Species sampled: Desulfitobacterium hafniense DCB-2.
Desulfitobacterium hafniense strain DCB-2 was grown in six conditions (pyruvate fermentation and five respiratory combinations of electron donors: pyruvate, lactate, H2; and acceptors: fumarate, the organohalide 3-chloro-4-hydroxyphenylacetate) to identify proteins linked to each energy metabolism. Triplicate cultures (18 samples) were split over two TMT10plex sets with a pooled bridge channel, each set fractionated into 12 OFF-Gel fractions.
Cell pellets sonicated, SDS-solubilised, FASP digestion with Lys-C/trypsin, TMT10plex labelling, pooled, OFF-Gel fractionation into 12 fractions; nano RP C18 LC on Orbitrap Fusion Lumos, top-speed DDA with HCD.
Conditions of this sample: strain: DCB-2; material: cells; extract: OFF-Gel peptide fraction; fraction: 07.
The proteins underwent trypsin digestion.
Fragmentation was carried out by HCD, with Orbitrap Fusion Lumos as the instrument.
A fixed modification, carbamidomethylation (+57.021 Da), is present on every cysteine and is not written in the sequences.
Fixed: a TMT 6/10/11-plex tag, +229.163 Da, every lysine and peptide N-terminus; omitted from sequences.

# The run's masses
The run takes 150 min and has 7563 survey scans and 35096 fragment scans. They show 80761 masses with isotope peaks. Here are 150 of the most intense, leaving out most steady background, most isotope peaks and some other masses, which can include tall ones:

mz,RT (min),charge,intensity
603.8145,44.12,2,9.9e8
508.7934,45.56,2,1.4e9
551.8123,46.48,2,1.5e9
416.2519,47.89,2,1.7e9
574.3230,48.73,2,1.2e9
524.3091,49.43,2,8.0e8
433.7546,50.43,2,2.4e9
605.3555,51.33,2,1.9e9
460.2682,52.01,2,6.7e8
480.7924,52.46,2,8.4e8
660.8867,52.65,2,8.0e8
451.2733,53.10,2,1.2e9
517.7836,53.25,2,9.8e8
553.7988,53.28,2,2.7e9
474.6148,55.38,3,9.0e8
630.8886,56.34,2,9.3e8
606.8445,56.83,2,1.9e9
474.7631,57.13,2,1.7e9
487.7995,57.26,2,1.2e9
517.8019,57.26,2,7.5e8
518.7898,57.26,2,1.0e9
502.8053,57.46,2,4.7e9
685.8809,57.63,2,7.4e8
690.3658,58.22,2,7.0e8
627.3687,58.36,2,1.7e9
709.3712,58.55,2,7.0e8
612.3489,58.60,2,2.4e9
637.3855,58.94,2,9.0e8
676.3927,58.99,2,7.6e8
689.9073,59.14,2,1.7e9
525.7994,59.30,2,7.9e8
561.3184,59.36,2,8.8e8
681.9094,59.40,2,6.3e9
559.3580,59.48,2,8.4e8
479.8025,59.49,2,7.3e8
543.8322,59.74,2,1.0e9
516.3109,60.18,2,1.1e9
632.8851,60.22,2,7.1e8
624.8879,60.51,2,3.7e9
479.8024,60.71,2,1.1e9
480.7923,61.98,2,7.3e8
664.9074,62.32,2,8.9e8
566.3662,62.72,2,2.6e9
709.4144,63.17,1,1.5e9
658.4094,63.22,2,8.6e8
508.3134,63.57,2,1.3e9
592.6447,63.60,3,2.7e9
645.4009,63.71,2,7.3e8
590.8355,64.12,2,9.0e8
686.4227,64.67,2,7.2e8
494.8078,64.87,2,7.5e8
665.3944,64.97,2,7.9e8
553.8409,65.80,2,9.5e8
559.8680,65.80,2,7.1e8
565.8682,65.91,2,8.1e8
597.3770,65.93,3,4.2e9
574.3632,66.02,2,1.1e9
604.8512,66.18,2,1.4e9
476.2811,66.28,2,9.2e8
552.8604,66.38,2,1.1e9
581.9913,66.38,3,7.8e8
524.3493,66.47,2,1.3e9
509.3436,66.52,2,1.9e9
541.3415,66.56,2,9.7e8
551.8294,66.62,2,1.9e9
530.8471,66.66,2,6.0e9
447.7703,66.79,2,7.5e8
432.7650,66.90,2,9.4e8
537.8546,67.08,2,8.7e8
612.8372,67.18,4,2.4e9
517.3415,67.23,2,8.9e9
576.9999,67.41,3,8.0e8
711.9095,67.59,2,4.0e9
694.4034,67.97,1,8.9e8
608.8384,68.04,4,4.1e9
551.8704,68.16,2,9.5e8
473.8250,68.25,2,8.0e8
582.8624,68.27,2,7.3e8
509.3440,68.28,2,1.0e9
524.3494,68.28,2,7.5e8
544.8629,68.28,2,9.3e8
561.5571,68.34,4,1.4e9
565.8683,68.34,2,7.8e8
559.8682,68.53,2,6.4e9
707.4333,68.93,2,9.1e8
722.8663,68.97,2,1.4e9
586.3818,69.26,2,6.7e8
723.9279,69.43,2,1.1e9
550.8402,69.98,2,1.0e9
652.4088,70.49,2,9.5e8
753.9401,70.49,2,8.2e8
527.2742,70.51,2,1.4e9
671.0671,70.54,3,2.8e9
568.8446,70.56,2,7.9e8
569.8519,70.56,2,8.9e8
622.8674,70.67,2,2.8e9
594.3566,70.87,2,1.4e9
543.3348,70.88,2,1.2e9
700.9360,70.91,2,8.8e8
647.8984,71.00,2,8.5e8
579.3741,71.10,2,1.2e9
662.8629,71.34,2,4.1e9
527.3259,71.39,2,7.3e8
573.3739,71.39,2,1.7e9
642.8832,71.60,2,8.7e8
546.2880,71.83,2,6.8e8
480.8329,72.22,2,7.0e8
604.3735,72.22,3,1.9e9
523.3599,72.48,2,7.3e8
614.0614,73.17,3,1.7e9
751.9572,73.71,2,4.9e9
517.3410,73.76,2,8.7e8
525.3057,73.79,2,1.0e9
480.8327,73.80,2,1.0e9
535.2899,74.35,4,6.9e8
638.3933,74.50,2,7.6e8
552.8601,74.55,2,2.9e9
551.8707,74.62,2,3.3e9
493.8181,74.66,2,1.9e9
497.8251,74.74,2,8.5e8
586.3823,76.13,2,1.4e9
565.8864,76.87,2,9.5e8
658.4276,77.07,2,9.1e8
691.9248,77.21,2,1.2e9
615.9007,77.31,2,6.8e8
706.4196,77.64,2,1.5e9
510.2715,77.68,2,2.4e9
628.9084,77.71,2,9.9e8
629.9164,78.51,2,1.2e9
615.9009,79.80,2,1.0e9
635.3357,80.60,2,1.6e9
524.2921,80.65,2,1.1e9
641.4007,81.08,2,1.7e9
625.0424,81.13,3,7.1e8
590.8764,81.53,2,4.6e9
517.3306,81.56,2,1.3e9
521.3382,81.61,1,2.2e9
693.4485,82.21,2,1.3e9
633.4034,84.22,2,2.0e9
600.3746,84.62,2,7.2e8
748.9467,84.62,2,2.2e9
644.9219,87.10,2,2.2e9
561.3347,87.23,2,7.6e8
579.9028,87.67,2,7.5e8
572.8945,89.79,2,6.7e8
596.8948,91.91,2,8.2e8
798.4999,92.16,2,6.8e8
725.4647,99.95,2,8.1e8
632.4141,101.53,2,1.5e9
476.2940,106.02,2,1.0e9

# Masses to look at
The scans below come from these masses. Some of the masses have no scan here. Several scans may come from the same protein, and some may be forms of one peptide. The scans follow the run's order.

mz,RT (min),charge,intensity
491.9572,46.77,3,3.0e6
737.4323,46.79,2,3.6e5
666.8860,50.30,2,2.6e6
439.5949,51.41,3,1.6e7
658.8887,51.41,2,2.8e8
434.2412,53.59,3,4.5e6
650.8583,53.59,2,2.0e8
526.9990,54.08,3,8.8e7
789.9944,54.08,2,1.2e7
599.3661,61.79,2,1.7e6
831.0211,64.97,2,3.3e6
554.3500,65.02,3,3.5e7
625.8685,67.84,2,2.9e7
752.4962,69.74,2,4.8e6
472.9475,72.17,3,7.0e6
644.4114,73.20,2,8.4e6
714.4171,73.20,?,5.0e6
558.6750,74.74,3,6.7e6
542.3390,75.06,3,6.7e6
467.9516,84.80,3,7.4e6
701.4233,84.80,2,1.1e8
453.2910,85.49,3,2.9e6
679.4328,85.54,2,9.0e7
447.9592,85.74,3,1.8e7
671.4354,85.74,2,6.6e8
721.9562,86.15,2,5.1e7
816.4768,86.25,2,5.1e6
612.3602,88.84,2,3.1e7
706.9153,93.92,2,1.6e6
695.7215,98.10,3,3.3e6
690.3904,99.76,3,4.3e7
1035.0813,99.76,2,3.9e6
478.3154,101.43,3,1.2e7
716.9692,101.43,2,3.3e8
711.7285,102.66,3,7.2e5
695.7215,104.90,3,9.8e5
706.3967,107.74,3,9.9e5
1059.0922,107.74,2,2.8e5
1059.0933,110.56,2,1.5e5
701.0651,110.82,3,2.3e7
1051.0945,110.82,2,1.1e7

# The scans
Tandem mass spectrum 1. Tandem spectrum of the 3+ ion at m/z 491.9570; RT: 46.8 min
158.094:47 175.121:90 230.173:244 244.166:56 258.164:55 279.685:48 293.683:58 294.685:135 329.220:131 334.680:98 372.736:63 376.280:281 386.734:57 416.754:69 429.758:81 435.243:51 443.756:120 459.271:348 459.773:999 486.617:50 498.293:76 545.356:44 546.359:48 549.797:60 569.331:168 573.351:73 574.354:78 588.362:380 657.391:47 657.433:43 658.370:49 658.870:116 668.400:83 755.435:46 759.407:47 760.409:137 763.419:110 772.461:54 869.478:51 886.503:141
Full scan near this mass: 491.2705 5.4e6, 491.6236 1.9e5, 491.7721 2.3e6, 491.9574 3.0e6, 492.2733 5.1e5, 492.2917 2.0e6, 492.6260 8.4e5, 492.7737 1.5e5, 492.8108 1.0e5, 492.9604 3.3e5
Assignments: y(3) at 588.362, y(1) at 376.280, cleaved tag at 230.173, b(3)-NH3 at 569.331, b(6) at 886.503, y(3)^2 at 294.685, b(6)^2 at 443.756, b(4)-NH3 at 668.400, b(2)-NH3 at 498.293, b(8)^2 at 549.797, b(3)^2 at 293.683, b(5)^2 at 386.734, b(2)^2 at 258.164, b(5) at 772.461, b(6)-NH3^2 at 435.243, b(6)-NH3 at 869.478, b(5)-NH3 at 755.435
Peptide call: RQ(deam)AVSNPDK - 0.99

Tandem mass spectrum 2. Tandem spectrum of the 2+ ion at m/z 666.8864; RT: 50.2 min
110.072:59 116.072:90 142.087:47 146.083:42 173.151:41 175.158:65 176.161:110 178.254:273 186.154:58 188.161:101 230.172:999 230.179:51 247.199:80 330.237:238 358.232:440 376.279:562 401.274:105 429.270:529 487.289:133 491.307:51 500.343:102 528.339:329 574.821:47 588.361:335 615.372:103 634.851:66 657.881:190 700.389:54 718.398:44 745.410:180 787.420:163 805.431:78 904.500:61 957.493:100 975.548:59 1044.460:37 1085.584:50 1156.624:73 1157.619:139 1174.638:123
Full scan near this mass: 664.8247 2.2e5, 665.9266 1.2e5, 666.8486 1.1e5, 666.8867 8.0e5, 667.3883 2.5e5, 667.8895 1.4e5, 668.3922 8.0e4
Assignments: -
Peptide call: not identified

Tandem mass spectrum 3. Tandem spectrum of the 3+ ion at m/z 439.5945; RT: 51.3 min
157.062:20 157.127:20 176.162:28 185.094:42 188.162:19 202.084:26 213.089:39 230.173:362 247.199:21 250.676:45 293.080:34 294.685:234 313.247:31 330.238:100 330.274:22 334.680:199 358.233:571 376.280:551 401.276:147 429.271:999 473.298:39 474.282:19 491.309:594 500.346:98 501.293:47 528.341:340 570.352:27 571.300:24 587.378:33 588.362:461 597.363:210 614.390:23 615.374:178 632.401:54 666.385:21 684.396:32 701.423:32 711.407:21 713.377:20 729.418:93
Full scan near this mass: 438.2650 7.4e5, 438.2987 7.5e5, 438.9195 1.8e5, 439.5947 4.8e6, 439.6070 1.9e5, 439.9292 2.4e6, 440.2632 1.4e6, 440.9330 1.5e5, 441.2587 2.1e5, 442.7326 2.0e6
Against scan 1, this peptide measures about 157.09 Da lighter. Recurring here: that scan's y(1), y(3) and y(3)^2. Shifted by that mass: scan 1's b(5) to 615.374 (b(4) here), b(6) to 729.418 (b(5) here).
Assignments: b(2) at 429.271, y(2) at 491.309, b(1) at 358.233, y(1) at 376.280, y(3) at 588.362, cleaved tag at 230.173, b(3) at 528.341, y(3)^2 at 294.685, b(4)-H2O at 597.363, b(4) at 615.374, a(2) at 401.276, a(1) at 330.238, a(3) at 500.346, b(5) at 729.418, PD-CO internal at 185.094, PD internal at 213.089, y(2)-H2O at 473.298, a(4) at 587.378, a(5) at 701.423, y(4)-H2O at 684.396, y(3)-H2O at 570.352, SN internal at 202.084, b(5)-H2O at 711.407, y(2)-NH3 at 474.282
Peptide call: QAVSNPDK - 0.99

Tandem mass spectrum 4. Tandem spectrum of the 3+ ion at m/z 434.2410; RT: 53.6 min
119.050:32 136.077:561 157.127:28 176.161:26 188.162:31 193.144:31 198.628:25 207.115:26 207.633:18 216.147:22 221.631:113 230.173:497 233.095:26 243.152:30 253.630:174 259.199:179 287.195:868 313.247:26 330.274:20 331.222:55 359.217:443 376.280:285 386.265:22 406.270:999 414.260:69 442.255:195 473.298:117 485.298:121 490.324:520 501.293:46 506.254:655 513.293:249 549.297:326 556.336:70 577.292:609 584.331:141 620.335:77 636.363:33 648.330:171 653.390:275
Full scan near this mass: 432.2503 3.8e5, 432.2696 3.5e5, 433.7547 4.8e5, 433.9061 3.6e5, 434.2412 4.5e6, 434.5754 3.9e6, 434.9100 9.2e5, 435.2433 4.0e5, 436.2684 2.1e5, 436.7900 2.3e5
Assignments: b(2) at 506.254, b(3) at 577.292, immonium Y at 136.077, y(2) at 490.324, cleaved tag at 230.173, b(1) at 359.217, a(3) at 549.297, y(1) at 376.280, y(3) at 653.390, b(3)-CH4SO at 513.293, b(2)-CH4SO at 442.255, b(4) at 648.330, b(4)-CH4SO at 584.331, y(2)-NH3 at 473.298, a(4) at 620.335, a(1) at 331.222, y(3)-NH3 at 636.363
Peptide call: EM(ox)AAYNK - 0.99

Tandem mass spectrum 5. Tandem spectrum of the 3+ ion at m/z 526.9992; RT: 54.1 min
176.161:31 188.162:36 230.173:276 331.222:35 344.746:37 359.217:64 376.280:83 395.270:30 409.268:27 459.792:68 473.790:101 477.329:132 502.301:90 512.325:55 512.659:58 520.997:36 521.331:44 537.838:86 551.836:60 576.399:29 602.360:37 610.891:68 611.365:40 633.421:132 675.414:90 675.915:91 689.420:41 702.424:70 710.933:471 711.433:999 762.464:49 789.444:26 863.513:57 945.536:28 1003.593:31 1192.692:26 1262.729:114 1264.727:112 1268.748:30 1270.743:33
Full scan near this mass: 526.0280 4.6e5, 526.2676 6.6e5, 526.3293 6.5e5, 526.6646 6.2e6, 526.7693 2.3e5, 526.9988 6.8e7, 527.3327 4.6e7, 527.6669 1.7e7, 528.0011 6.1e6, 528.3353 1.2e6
Assignments: cleaved tag at 230.173, y(4) at 633.421, y(2) at 477.329, b(4)^2 at 473.790, b(5)^2 at 502.301, y(1) at 376.280, y(7)^2 at 610.891, b(1) at 359.217, b(6)^2 at 551.836, y(6) at 863.513, y(5) at 762.464, precursor-H2O^3 13C at 521.331, b(7)^2 at 602.360, precursor-H2O^3 at 520.997, a(1) at 331.222, b(5) at 1003.593, y(3) at 576.399, b(3)^2 at 409.268
Peptide call: EKTEGVTK - 0.99

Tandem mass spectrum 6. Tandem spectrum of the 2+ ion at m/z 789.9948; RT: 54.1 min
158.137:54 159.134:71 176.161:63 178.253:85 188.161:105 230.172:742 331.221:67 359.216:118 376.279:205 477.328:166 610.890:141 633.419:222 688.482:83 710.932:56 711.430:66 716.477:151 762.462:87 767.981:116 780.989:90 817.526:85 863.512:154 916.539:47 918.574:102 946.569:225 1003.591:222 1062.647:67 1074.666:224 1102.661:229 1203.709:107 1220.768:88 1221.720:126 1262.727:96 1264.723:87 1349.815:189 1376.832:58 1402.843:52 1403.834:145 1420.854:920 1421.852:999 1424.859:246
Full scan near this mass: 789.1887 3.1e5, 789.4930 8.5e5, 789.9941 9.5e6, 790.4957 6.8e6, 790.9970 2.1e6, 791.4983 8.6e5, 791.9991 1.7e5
Same neutral mass as scan 5, in a different charge state and at about the same time. Shared peaks include scan 5's b(1), b(5), y(1), y(2), y(4), y(5), y(6) and y(7)^2.
Assignments: cleaved tag at 230.172, b(6) at 1102.661, b(4) at 946.569, a(6) at 1074.666, y(4) at 633.419, b(5) at 1003.591, y(1) at 376.279, y(2) at 477.328, y(6) at 863.512, b(2) at 716.477, y(7)^2 at 610.890, b(1) at 359.216, b(7) at 1203.709, a(4) at 918.574, precursor-H2O^2 at 780.989, y(7) at 1220.768, y(5) at 762.462, b(3) at 817.526, a(2) at 688.482, a(1) at 331.221
Peptide call: EKTEGVTK - 0.99

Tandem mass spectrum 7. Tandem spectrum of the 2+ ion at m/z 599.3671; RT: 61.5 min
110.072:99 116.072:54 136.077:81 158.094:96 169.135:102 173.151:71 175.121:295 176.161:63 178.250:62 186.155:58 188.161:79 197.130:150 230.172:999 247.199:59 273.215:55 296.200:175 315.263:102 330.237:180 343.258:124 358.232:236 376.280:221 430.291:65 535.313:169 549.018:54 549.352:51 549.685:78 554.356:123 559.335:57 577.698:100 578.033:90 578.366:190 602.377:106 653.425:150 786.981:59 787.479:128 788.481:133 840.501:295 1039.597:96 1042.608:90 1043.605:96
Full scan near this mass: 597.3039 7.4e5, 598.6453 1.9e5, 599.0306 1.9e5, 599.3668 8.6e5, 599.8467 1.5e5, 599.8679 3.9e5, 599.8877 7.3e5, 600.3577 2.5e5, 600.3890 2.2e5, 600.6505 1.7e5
Assignments: cleaved tag at 230.172, y(7) at 840.501, y(1) at 175.121, b(1) at 358.232, a(1) at 330.237, PVV internal at 296.200, b(4) at 653.425, b(3) at 554.356, y(1)-NH3 at 158.094
Peptide call: QPVVIQER - 0.98

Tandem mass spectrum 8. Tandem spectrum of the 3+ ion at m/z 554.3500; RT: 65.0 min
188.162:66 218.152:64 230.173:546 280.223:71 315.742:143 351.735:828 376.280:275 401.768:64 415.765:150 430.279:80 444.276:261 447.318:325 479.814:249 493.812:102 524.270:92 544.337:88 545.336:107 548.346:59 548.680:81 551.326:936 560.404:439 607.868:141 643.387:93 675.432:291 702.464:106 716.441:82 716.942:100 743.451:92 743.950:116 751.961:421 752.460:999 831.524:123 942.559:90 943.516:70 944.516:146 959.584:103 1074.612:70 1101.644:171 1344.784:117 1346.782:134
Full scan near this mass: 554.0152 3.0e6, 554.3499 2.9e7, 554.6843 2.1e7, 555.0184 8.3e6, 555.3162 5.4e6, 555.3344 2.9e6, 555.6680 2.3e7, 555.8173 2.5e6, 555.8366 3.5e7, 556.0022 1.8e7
Assignments: b(6)^2 at 551.326, b(2)^2 at 351.735, cleaved tag at 230.173, y(3) at 560.404, y(2) at 447.318, y(4) at 675.432, y(1) at 376.280, b(4)^2 at 444.276, b(6) at 1101.644, b(3)^2 at 415.765, b(7)^2 at 607.868, y(6) at 831.524, b(2) at 702.464, y(7) at 959.584, b(5)^2 at 493.812, b(8)^2 at 643.387, y(7)-NH3 at 942.559, precursor-NH3^3 at 548.680, y(8) at 1074.612, precursor-H2O^3 at 548.346
Peptide call: KDQGVDLAK - 0.99

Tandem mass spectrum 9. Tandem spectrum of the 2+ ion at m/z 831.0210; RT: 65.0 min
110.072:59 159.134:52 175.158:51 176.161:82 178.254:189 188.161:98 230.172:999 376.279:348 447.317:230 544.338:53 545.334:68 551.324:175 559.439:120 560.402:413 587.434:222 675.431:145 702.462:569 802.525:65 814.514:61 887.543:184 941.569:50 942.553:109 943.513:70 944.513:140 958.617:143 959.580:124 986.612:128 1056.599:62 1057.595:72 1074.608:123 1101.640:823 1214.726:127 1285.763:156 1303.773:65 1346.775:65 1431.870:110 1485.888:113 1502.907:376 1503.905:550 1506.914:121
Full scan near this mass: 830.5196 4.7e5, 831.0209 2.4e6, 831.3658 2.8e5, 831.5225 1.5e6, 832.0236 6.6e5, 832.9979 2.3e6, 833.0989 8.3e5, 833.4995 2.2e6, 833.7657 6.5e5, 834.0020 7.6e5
Same neutral mass as scan 8, in a different charge state and at about the same time. Recurring here: scan 8's b(6), b(6)^2, y(1), y(2), y(3), y(4), y(7) and y(8).
Assignments: cleaved tag at 230.172, b(6) at 1101.640, b(2) at 702.462, y(3) at 560.402, y(1) at 376.279, y(2) at 447.317, b(1) at 587.434, b(4) at 887.543, b(6)^2 at 551.324, b(8) at 1285.763, y(4) at 675.431, a(5) at 958.617, b(5) at 986.612, b(7) at 1214.726, y(7) at 959.580, y(8) at 1074.608, a(1) at 559.439, y(7)-NH3 at 942.553, y(8)-H2O 13C at 1057.595, a(3) at 802.525, y(8)-H2O at 1056.599, y(7)-H2O at 941.569
Peptide call: KDQGVDLAK - 0.99

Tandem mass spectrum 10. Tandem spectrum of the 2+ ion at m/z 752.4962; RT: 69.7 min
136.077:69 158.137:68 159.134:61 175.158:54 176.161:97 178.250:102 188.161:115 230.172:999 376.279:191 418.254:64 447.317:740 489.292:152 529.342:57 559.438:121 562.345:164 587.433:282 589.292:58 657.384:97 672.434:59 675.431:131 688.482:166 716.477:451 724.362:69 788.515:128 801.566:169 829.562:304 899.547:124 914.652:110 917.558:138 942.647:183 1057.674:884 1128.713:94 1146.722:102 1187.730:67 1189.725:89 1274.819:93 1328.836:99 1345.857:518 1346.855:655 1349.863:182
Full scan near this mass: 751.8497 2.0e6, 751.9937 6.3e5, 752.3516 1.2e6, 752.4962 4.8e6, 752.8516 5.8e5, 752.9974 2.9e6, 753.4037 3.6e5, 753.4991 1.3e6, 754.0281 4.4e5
Assignments: cleaved tag at 230.172, b(5) at 1057.674, y(2) at 447.317, b(2) at 716.477, b(3) at 829.562, b(1) at 587.433, y(1) at 376.279, b(4) at 942.647, a(3) at 801.566, a(2) at 688.482, y(3) at 562.345, y(6) at 917.558, y(4) at 675.431, y(5) at 788.515, y(6)-H2O at 899.547, a(1) at 559.438, a(4) at 914.652, b(6) at 1128.713, b(5)^2 at 529.342
Peptide call: KELIDAK - 0.99

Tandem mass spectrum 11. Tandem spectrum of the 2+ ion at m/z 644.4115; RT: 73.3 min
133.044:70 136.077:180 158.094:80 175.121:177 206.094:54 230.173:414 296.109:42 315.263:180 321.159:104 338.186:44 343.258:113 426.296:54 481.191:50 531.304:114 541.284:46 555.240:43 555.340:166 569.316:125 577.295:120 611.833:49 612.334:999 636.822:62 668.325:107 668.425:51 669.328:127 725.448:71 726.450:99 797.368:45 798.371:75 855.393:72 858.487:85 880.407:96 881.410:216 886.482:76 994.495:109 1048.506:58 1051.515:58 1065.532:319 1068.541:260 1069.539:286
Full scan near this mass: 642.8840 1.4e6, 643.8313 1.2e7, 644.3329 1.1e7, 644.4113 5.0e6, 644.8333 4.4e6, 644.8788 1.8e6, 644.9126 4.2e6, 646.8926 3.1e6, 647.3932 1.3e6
Assignments: cleaved tag at 230.173, a(1) at 315.263, b(1) at 343.258
Peptide call: LLNNEVK - 0.55

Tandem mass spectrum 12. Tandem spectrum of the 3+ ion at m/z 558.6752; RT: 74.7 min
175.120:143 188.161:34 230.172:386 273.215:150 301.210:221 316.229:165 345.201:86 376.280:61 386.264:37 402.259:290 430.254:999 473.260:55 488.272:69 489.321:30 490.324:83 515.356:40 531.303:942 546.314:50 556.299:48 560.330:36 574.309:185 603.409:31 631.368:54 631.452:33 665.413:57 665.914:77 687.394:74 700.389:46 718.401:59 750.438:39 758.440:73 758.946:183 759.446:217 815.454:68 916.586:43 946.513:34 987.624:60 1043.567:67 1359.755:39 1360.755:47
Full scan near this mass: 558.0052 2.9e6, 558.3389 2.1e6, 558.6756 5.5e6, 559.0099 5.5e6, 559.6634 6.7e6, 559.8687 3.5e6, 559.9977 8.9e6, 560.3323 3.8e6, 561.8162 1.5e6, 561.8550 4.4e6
Assignments: cleaved tag at 230.172, b(4) at 574.309, y(3)^2 at 316.229, y(1) at 175.120, b(1) at 345.201, y(11)^2 13C at 665.914, b(5) at 687.394, b(7) at 815.454, b(9) at 1043.567, y(7) at 987.624, y(11)^2 at 665.413, b(3) at 473.260, a(4) at 546.314, b(4)-H2O at 556.299, y(6) at 916.586, y(2)-NH3 at 515.356, y(3) at 631.452
Peptide call: DAGTIAGLDVKR - 0.99

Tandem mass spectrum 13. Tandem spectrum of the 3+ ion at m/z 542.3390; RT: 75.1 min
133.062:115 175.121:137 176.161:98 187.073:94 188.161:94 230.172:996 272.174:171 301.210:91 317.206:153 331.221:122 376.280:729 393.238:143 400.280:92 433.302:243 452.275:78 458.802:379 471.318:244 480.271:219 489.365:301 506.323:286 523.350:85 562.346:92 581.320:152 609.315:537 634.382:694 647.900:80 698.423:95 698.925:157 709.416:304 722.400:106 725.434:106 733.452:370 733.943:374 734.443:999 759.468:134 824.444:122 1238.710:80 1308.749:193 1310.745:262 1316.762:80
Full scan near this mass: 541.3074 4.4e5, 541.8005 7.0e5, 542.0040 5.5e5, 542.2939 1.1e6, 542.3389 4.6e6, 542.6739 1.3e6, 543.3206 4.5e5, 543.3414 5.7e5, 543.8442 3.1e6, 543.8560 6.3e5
Assignments: cleaved tag at 230.172, y(1) at 376.280, b(4)^2 at 458.802, LKDF internal at 733.452, y(4) at 709.416, y(2) at 433.302, b(1) at 331.221, y(5) at 824.444, y(3) at 562.346, y(7)^2 at 647.900
Peptide call: TLKDFEGK - 0.99

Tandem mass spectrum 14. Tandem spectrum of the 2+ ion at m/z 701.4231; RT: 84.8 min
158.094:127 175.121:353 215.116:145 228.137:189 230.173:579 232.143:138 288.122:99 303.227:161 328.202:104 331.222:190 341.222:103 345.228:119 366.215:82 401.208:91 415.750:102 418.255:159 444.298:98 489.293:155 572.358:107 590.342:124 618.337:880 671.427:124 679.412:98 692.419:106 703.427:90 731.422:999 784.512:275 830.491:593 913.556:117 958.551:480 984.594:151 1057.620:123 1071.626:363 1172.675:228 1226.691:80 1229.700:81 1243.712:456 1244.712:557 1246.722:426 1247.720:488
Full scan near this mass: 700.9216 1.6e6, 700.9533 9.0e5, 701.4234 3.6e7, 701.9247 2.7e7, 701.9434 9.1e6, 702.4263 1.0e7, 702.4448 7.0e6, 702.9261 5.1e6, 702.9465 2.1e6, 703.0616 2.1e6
Assignments: b(5) at 731.422, b(4) at 618.337, b(6) at 830.491, cleaved tag at 230.173, b(7) at 958.551, y(10) at 1071.626, y(1) at 175.121, y(7) at 784.512, b(1) at 331.222, VQ internal at 228.137, a(1) at 303.227, b(2) at 418.255, b(3) at 489.293, y(9) at 984.594, y(2)-NH3 at 215.116, y(2) at 232.143, y(1)-NH3 at 158.094, a(4) at 590.342, y(6) at 671.427, b(8) at 1057.620, y(3) at 345.228, y(8) at 913.556, y(5) at 572.358, precursor-H2O^2 at 692.419, y(3)-NH3 at 328.202, LVQ internal at 341.222, SAE internal at 288.122, y(4) at 444.298, SAEL internal at 401.208, a(5) at 703.427
Peptide call: TSAELVQVIGR - 0.99

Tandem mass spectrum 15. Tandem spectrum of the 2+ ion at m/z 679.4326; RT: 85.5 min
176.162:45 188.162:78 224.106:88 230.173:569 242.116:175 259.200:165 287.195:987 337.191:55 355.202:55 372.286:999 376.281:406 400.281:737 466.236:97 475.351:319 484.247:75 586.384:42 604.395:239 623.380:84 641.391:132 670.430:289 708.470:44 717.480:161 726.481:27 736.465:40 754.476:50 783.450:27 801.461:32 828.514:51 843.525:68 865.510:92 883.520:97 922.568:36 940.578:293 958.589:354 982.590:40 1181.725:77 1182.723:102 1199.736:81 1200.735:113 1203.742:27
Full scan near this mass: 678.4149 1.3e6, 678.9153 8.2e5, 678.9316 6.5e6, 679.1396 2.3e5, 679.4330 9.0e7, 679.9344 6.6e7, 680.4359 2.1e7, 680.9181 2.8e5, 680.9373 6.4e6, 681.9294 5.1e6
Assignments: a(2) at 372.286, b(1) at 287.195, b(2) at 400.281, cleaved tag at 230.173, y(1) at 376.281, y(6) at 958.589, y(2) at 475.351, y(6)-H2O at 940.578, precursor-H2O^2 at 670.430, y(3) at 604.395, P(ox)Q internal at 242.116, a(1) at 259.200, y(4) at 717.480, b(4) at 641.391, b(6) at 883.520, b(6)-H2O at 865.510, b(4)-H2O at 623.380, P(ox)QIE internal at 484.247, IP(ox)Q internal at 355.202, y(5)-NH3 at 828.514, b(5) at 754.476, y(3)-H2O at 586.384, b(7) at 982.590, b(5)-H2O at 736.465, a(5) at 726.481
Peptide call: GIP(ox)QIEVK - 0.75

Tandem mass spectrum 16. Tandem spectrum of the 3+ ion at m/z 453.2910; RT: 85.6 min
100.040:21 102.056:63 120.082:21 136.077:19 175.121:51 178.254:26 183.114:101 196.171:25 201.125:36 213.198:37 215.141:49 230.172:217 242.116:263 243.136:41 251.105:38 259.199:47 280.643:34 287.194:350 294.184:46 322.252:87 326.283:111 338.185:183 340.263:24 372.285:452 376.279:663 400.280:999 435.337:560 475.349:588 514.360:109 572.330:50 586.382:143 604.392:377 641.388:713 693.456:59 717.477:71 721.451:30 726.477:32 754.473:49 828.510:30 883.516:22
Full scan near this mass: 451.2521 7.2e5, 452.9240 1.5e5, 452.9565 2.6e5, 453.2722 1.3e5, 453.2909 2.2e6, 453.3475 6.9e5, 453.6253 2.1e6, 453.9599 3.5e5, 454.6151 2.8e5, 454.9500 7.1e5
Assignments: b(2) at 400.280, b(4) at 641.388, y(1) at 376.279, y(2) at 475.349, a(2) at 372.285, y(3) at 604.392, b(1) at 287.194, P(ox)Q internal at 242.116, cleaved tag at 230.172, y(3)-H2O at 586.382, y(4) at 717.477, immonium E at 102.056, IE-CO internal at 215.141, b(5) at 754.473, a(1) at 259.199, y(3)-NH3^2 at 294.184, IE internal at 243.136, a(5) at 726.477, y(5)-NH3 at 828.510, b(6) at 883.516
Peptide call: GIP(ox)QIEVK - 0.75

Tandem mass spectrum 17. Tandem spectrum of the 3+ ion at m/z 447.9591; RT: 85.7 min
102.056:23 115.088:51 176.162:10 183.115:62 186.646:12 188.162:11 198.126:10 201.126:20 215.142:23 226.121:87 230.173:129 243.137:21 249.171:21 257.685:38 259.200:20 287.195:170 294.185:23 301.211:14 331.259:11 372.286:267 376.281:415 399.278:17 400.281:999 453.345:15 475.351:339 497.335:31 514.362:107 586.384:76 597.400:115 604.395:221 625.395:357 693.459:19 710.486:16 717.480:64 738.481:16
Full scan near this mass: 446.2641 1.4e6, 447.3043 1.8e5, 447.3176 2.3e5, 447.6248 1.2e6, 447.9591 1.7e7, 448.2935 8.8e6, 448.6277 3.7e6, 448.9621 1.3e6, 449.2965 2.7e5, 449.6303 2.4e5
Assignments: b(2) at 400.281, y(1) at 376.281, b(4) at 625.395, y(2) at 475.351, a(2) at 372.286, y(3) at 604.395, b(1) at 287.195, cleaved tag at 230.173, a(4) at 597.400, PQ internal at 226.121, y(3)-H2O at 586.384, y(4) at 717.480, b(3) at 497.335, immonium E at 102.056, IE-CO internal at 215.142, y(3)-NH3^2 at 294.185, IE internal at 243.137, a(1) at 259.200, a(5) at 710.486, b(5) at 738.481, PQ-CO internal at 198.126
Peptide call: GIPQIEVK - 0.99

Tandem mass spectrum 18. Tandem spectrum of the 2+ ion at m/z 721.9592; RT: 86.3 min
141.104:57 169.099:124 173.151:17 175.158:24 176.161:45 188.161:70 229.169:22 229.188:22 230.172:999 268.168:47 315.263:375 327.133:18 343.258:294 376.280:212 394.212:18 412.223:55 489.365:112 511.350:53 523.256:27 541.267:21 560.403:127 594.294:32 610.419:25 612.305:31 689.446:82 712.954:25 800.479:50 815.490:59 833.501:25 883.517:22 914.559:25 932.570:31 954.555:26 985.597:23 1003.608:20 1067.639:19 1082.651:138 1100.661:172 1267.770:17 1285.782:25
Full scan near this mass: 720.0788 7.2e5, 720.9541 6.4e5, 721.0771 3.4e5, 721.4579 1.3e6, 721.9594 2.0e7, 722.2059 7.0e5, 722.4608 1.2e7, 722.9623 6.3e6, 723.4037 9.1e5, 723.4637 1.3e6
Assignments: -
Peptide call: not identified

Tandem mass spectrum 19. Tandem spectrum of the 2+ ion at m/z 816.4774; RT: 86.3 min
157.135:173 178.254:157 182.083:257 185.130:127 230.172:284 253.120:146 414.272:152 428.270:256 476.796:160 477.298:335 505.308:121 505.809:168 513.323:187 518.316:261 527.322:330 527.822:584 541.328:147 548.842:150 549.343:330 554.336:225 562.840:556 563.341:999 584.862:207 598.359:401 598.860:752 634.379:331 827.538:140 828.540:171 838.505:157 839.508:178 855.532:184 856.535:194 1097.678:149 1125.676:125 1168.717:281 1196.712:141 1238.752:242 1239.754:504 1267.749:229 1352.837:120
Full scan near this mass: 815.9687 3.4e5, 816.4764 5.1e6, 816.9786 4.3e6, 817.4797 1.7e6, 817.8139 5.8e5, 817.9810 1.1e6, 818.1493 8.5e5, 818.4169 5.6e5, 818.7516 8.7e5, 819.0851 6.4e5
Assignments: b(8)^2 at 562.840, b(9)^2 at 598.359, b(7)^2 at 527.322, cleaved tag at 230.172, b(7)-H2O^2 at 518.316, y(1) at 182.083, b(5) 13C at 856.535, b(5) at 855.532, b(6)^2 at 476.796, b(5)-NH3 at 838.505, y(2) at 253.120, a(5) at 827.538
Peptide call: RIINEPTAAALAY - 0.99

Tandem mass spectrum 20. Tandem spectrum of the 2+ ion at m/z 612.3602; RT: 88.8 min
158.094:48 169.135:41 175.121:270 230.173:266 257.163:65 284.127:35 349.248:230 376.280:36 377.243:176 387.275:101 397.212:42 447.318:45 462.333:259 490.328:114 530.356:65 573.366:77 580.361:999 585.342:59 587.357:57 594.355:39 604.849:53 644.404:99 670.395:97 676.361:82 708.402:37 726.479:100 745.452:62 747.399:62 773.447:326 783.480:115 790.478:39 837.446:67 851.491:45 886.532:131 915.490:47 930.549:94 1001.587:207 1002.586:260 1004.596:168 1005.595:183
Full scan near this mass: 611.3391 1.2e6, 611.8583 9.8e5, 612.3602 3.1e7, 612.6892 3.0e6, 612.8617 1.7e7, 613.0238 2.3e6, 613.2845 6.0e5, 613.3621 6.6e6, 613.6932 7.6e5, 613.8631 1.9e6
Assignments: precursor-CH4SO^2 at 580.361, b(5)-CH4SO at 773.447, y(1) at 175.121, cleaved tag at 230.173, a(2) at 462.333, a(1) at 349.248, b(1) at 377.243, b(6)-CH4SO at 886.532, y(7)-CH4SO at 783.480, b(2) at 490.328, y(3) at 387.275, b(4)-CH4SO at 644.404, y(6)-CH4SO at 670.395, b(3)-CH4SO at 573.366, b(5) at 837.446, y(2)-NH3 at 257.163, y(5) at 587.357, y(1)-NH3 at 158.094, b(4) at 708.402
Peptide call: FIM(ox)AELVR - 0.99

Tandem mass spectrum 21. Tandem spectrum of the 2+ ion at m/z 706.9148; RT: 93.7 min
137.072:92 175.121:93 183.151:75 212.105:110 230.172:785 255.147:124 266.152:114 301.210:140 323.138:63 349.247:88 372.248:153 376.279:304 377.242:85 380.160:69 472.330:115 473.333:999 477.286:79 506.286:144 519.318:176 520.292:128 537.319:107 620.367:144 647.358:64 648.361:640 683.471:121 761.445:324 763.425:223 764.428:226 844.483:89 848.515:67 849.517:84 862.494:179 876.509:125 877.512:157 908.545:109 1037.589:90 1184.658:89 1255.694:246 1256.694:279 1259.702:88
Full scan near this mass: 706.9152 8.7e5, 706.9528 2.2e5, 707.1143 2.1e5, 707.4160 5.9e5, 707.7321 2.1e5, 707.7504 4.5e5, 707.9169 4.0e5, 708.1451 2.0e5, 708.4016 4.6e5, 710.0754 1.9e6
Assignments: cleaved tag at 230.172, b(5) at 763.425, b(2) at 506.286, y(5)-NH3 at 520.292, b(6) at 876.509, y(2)-NH3 at 255.147, y(5) at 537.319, y(1) at 175.121, a(1) at 349.247, b(1) at 377.242, a(6) at 848.515
Peptide call: FQ(deam)LSGIPPAPR - 0.99

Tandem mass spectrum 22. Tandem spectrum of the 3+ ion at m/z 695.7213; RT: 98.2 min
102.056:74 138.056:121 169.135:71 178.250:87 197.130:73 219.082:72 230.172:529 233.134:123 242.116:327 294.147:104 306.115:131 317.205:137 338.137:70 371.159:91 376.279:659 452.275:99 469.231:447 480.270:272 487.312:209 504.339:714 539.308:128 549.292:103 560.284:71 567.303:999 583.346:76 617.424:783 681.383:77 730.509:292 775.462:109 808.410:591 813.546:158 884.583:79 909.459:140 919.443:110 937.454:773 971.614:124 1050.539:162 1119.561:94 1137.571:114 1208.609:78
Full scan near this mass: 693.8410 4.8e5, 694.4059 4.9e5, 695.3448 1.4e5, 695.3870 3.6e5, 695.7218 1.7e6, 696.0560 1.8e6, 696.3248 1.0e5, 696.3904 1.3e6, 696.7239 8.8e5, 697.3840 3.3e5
Assignments: b(3) at 567.303, y(3) at 617.424, b(6) at 937.454, y(2) at 504.339, y(1) at 376.279, b(5) at 808.410, cleaved tag at 230.172, P(ox)Q internal at 242.116, y(4) at 730.509, b(2) at 480.270, y(2)-NH3 at 487.312, b(7) at 1050.539, y(5)-CH4SO at 813.546, a(6) at 909.459, b(1) at 317.205, SAM(ox) internal at 306.115, a(3) at 539.308, y(7)-CH4SO at 971.614, b(8) at 1137.571, b(6)-H2O at 919.443, b(3)-H2O at 549.292, a(2) at 452.275, b(8)-H2O at 1119.561, P(ox)QE internal at 371.159, y(6)-CH4SO at 884.583, b(9) at 1208.609, immonium E at 102.056, AM(ox) internal at 219.082
Peptide call: SYSP(ox)QEISAM(ox)ILQK - 0.75

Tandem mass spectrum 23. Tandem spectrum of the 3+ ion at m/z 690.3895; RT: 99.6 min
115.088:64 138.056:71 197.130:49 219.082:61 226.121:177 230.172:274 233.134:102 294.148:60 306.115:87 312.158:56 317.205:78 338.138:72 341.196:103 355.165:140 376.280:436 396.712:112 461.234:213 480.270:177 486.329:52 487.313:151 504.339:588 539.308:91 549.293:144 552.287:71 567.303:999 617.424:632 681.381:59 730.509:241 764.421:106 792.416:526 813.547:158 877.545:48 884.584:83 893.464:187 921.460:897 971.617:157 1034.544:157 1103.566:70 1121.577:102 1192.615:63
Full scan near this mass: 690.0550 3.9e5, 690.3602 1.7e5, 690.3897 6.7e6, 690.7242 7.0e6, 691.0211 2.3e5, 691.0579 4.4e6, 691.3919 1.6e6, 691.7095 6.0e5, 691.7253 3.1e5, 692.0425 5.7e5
Assignments: b(3) at 567.303, b(6) at 921.460, y(3) at 617.424, y(2) at 504.339, b(5) at 792.416, y(1) at 376.280, cleaved tag at 230.172, y(4) at 730.509, a(6) at 893.464, PQ internal at 226.121, b(2) at 480.270, y(5)-CH4SO at 813.547, y(7)-CH4SO at 971.617, b(7) at 1034.544, y(2)-NH3 at 487.313, b(3)-H2O at 549.293, PQE internal at 355.165, a(5) at 764.421, b(8) at 1121.577, a(3) at 539.308, SAM(ox) internal at 306.115, y(6)-CH4SO at 884.584, b(1) at 317.205, b(8)-H2O at 1103.566, b(9) at 1192.615, AM(ox) internal at 219.082, y(2)-H2O at 486.329, y(5) at 877.545
Peptide call: SYSPQEISAM(ox)ILQK - 0.99

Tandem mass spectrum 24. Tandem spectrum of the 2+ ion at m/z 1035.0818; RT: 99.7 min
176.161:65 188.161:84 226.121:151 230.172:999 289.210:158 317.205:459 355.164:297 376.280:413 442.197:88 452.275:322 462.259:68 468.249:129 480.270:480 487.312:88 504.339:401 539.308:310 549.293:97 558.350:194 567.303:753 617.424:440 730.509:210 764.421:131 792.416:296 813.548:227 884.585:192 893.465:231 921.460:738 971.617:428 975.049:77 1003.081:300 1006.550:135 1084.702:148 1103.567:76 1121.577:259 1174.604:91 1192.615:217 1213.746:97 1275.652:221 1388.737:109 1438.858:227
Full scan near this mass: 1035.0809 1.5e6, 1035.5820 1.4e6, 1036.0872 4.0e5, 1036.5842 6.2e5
The same neutral mass as scan 23, in a different charge state and at about the same time. Shared peaks include scan 23's b(5), b(6), b(8), b(9), y(1), y(2), y(3) and y(4).
Assignments: cleaved tag at 230.172, b(3) at 567.303, b(6) at 921.460, b(2) at 480.270, b(1) at 317.205, y(3) at 617.424, y(7)-CH4SO at 971.617, y(1) at 376.280, y(2) at 504.339, a(2) at 452.275, a(3) at 539.308, precursor-CH4SO^2 at 1003.081, PQE internal at 355.164, b(5) at 792.416, b(8) at 1121.577, a(6) at 893.465, y(5)-CH4SO at 813.548, y(11)-CH4SO at 1438.858, b(10)-CH4SO at 1275.652, b(9) at 1192.615, y(4) at 730.509, y(6)-CH4SO at 884.585, a(1) at 289.210, PQ internal at 226.121, y(8)-CH4SO at 1084.702, a(5) at 764.421, PQEI internal at 468.249, b(11)-CH4SO at 1388.737, b(3)-H2O at 549.293, y(9)-CH4SO at 1213.746, b(9)-H2O at 1174.604, SPQE internal at 442.197, y(2)-NH3 at 487.312, b(8)-H2O at 1103.567, b(2)-H2O at 462.259
Peptide call: SYSPQEISAM(ox)ILQK - 0.99

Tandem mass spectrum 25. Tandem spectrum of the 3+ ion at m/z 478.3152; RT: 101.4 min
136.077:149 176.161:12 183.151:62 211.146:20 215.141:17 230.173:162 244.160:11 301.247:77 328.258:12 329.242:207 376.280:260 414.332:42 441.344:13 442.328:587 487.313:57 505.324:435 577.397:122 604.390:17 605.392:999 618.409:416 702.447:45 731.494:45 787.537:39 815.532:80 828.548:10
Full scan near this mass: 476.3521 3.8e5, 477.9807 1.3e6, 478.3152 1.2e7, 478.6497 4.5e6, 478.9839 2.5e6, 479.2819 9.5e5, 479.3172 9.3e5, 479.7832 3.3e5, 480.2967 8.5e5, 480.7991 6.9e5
Assignments: b(3) at 605.392, b(2) at 442.328, y(2) at 505.324, y(3) at 618.409, y(1) at 376.280, b(1) at 329.242, cleaved tag at 230.173, immonium Y at 136.077, a(3) at 577.397, b(5) at 815.532, a(1) at 301.247, PI-CO internal at 183.151, y(2)-H2O at 487.313, b(4) at 702.447, y(4) at 731.494, a(2) at 414.332, a(5) at 787.537, PI internal at 211.146, y(2)-H2O^2 at 244.160, y(5) at 828.548
Peptide call: VLYPIIEK - 0.99

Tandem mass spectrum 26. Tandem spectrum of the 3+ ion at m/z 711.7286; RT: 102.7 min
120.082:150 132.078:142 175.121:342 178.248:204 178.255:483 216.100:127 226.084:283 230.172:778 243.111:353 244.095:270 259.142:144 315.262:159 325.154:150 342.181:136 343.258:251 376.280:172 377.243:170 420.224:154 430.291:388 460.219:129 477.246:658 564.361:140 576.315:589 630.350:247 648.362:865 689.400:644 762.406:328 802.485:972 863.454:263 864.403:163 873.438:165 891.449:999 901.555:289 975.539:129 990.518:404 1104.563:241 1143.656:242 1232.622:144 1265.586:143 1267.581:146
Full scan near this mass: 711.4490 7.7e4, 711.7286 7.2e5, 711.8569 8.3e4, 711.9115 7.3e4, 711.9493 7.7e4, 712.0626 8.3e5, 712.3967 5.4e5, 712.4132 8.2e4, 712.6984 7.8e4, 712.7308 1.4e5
Assignments: b(5) at 891.449, y(8) at 802.485, b(3) at 648.362, cleaved tag at 230.172, y(5) at 477.246, y(7) at 689.400, y(6) at 576.315, b(6) at 990.518, b(2) at 430.291, NQ internal at 243.111, y(1) at 175.121, b(4) at 762.406, y(9) at 901.555, NE-H2O internal at 226.084, NE internal at 244.095, a(5) at 863.454, b(1) at 343.258, b(3)-H2O at 630.350, y(11) at 1143.656, b(7) at 1104.563, b(5)-H2O at 873.438, a(1) at 315.262, y(4) at 420.224, y(2)-NH3 at 259.142, b(8) at 1232.622, VNQ internal at 342.181, y(5)-NH3 at 460.219, NE-CO internal at 216.100
Peptide call: LSW(diox)NEVNQVILVGGSTR - 0.90

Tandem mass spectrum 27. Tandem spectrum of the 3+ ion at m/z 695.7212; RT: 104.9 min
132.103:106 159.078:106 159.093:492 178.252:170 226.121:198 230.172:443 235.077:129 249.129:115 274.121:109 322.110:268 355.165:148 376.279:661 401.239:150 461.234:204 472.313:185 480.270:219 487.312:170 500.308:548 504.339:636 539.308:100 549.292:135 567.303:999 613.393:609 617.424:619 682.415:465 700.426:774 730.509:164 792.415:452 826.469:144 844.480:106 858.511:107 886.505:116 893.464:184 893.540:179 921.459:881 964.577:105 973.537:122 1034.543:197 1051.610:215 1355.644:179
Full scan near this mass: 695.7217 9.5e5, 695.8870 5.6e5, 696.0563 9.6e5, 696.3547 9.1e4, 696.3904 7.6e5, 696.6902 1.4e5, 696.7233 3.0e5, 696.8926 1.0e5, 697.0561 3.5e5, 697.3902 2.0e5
Against scan 24, the neutral mass is about 15.99 Da heavier. The peaks in common include scan 24's b(2), b(3), b(5), b(6), y(1), y(2), y(3) and y(4).
Assignments: b(3) at 567.303, b(6) at 921.459, y(1) at 376.279, y(2) at 504.339, y(3) at 617.424, b(5) at 792.415, cleaved tag at 230.172, SAM(diox) internal at 322.110, b(2) at 480.270, y(7) at 1051.610, PQ internal at 226.121, b(7) at 1034.543, a(6) at 893.464, y(5) at 893.540, b(10) at 1355.644, y(2)-NH3 at 487.312, y(4) at 730.509, PQE internal at 355.165, b(3)-H2O at 549.292, AM(diox) internal at 235.077, SA internal at 159.078, y(6) at 964.577, a(3) at 539.308
Peptide call: SYSPQEISAM(diox)ILQK - 0.90

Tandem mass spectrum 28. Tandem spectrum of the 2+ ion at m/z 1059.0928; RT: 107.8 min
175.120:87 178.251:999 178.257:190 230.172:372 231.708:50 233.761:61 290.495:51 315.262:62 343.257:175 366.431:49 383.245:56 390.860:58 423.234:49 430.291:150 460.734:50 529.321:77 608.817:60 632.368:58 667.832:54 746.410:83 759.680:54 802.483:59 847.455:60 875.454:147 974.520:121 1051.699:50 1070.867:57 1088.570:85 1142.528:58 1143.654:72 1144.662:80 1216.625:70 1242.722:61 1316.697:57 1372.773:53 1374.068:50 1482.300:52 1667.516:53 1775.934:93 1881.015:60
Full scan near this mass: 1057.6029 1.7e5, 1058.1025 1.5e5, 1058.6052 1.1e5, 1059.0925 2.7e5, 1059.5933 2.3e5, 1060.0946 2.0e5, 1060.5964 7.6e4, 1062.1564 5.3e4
Against scan 26, this peptide measures about 15.99 Da lighter. Shared peaks include scan 26's b(1), b(2), y(1), y(8) and y(11). Moved by the same mass: scan 26's b(3) to 632.368, b(4) to 746.410, b(5) to 875.454, b(6) to 974.520, b(7) to 1088.570.
Assignments: cleaved tag at 230.172, b(1) at 343.257, b(2) at 430.291, b(5) at 875.454, b(6) at 974.520, y(1) at 175.120, b(7) at 1088.570, b(4) at 746.410, y(11) 13C at 1144.662, y(11) at 1143.654, b(8) at 1216.625, a(1) at 315.262, y(12) at 1242.722, a(5) at 847.455, y(8) at 802.483, b(3) at 632.368
Peptide call: LSW(ox)NEVNQVILVGGSTR - 0.90

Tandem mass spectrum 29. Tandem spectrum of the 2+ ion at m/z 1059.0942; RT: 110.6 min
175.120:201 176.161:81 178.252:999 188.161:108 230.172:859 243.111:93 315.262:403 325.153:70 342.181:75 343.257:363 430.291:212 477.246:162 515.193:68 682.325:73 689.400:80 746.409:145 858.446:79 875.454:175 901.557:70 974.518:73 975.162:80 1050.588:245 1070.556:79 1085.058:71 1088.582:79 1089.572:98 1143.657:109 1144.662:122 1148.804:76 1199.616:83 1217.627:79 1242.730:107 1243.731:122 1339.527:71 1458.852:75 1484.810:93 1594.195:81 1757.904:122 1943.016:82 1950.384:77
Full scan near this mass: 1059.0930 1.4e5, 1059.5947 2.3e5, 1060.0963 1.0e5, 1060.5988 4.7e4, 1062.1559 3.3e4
The same precursor as scan 28, but 3 min later. Shared peaks include scan 28's b(1), b(2), b(4), b(5), b(6), y(1), y(11) and y(12).
Assignments: cleaved tag at 230.172, a(1) at 315.262, b(1) at 343.257, b(2) at 430.291, y(1) at 175.120, b(5) at 875.454, y(5) at 477.246, b(4) at 746.409, y(16)-NH3 at 1757.904, y(11) 13C at 1144.662, y(12) 13C at 1243.731, y(11) at 1143.657, y(12) at 1242.730, NQ internal at 243.111, y(7) at 689.400, b(7)-H2O at 1070.556, VNQ internal at 342.181, b(6) at 974.518, y(9) at 901.557
Peptide call: LSW(ox)NEVNQVILVGGSTR - 0.75

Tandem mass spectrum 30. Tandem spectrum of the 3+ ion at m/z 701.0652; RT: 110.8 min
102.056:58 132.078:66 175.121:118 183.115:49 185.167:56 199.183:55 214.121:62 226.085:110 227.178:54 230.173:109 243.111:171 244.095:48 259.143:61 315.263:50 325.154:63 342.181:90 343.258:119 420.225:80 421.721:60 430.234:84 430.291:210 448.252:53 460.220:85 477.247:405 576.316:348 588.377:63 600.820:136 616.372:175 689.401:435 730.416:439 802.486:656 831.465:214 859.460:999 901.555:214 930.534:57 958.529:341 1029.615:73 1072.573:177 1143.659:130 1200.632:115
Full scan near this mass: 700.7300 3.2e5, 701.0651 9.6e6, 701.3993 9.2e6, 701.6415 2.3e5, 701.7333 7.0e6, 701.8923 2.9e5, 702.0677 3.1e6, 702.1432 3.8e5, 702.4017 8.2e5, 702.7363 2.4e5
Relative to scan 28, this peptide measures about 16.00 Da lighter. Shared peaks include scan 28's b(1), b(2), y(1), y(8) and y(11). Moved by the same mass: that scan's b(3) to 616.372, b(4) to 730.416, b(5) to 859.460, b(6) to 958.529, b(7) to 1072.573.
Assignments: b(5) at 859.460, y(8) at 802.486, b(4) at 730.416, y(7) at 689.401, y(5) at 477.247, y(6) at 576.316, b(6) at 958.529, a(5) at 831.465, y(9) at 901.555, b(2) at 430.291, b(7) at 1072.573, b(3) at 616.372, NQ internal at 243.111, y(11) at 1143.659, b(1) at 343.258, y(1) at 175.121, b(8) at 1200.632, NE-H2O internal at 226.085, cleaved tag at 230.173, VNQ internal at 342.181, y(5)-NH3 at 460.220, y(4) at 420.225, y(10) at 1029.615, a(3) at 588.377, VN internal at 214.121, y(2)-NH3 at 259.143, immonium E at 102.056, a(6) at 930.534, IL-CO internal at 199.183, IL internal at 227.178, a(1) at 315.263, NE internal at 244.095
Peptide call: LSWNEVNQVILVGGSTR - 0.99

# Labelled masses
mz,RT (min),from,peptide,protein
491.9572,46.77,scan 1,RQ(deam)AVSNPDK,dnaK
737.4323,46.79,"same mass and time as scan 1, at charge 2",RQ(deam)AVSNPDK,dnaK
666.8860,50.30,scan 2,unlabelled,-
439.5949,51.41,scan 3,QAVSNPDK,dnaK
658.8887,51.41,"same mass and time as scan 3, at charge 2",QAVSNPDK,dnaK
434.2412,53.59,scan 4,EM(ox)AAYNK,dnaK
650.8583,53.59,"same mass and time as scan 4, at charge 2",EM(ox)AAYNK,dnaK
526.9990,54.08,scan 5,EKTEGVTK,dnaK
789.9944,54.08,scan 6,EKTEGVTK,dnaK
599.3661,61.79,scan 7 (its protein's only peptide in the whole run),QPVVIQER,"Transcriptional regulator, CdaR (B8FU02) (rests on one peptide)"
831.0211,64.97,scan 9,KDQGVDLAK,dnaK
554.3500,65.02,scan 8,KDQGVDLAK,dnaK
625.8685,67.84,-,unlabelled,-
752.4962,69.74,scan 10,KELIDAK,dnaK
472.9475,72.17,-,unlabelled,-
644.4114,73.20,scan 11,LLNNEVK (uncertain),"DNA 3'-5' helicase (B8FVV2), if the peptide is right"
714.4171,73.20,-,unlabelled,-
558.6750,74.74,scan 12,DAGTIAGLDVKR,dnaK
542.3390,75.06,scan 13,TLKDFEGK,dnaK
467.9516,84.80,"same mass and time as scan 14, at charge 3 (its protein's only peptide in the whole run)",TSAELVQVIGR,CRM domain-containing protein (B8FUR8) (rests on one peptide)
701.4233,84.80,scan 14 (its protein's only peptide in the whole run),TSAELVQVIGR,CRM domain-containing protein (B8FUR8) (rests on one peptide)
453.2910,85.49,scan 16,GIP(ox)QIEVK (uncertain),"dnaK, if the peptide is right"
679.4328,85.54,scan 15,GIP(ox)QIEVK (uncertain),"dnaK, if the peptide is right"
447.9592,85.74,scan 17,GIPQIEVK,dnaK
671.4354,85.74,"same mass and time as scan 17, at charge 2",GIPQIEVK,dnaK
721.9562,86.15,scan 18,unlabelled,-
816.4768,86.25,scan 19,RIINEPTAAALAY,dnaK
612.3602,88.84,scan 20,FIM(ox)AELVR,era
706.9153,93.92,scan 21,FQ(deam)LSGIPPAPR,dnaK
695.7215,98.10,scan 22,SYSP(ox)QEISAM(ox)ILQK (uncertain),"dnaK, if the peptide is right"
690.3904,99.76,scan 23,SYSPQEISAM(ox)ILQK,dnaK
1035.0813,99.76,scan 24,SYSPQEISAM(ox)ILQK,dnaK
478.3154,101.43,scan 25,VLYPIIEK,dnaK
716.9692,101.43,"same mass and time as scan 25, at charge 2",VLYPIIEK,dnaK
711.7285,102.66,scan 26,LSW(diox)NEVNQVILVGGSTR,dnaK
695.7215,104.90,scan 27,SYSPQEISAM(diox)ILQK,dnaK
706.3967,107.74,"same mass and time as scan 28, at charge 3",LSW(ox)NEVNQVILVGGSTR,dnaK
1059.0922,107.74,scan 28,LSW(ox)NEVNQVILVGGSTR,dnaK
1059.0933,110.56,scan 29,LSW(ox)NEVNQVILVGGSTR (uncertain),"dnaK, if the peptide is right"
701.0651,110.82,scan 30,LSWNEVNQVILVGGSTR,dnaK
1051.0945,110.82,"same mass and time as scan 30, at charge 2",LSWNEVNQVILVGGSTR,dnaK

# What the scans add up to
- Scans 1, 3, 4, 5, 6, 8, 9, 10, 12, 13, 17, 19, 21, 23, 24, 25, 26, 27, 28 and 30: 14 peptides of Chaperone protein DnaK (dnaK, B8FUN4). These scans cover residues 56-64, 85-98, 132-155, 217-225, 300-316, 417-423, 428-446, 501-507, 520-527 and 557-572 of its 614 residues. Scans 15, 16, 22 and 29 may belong here too.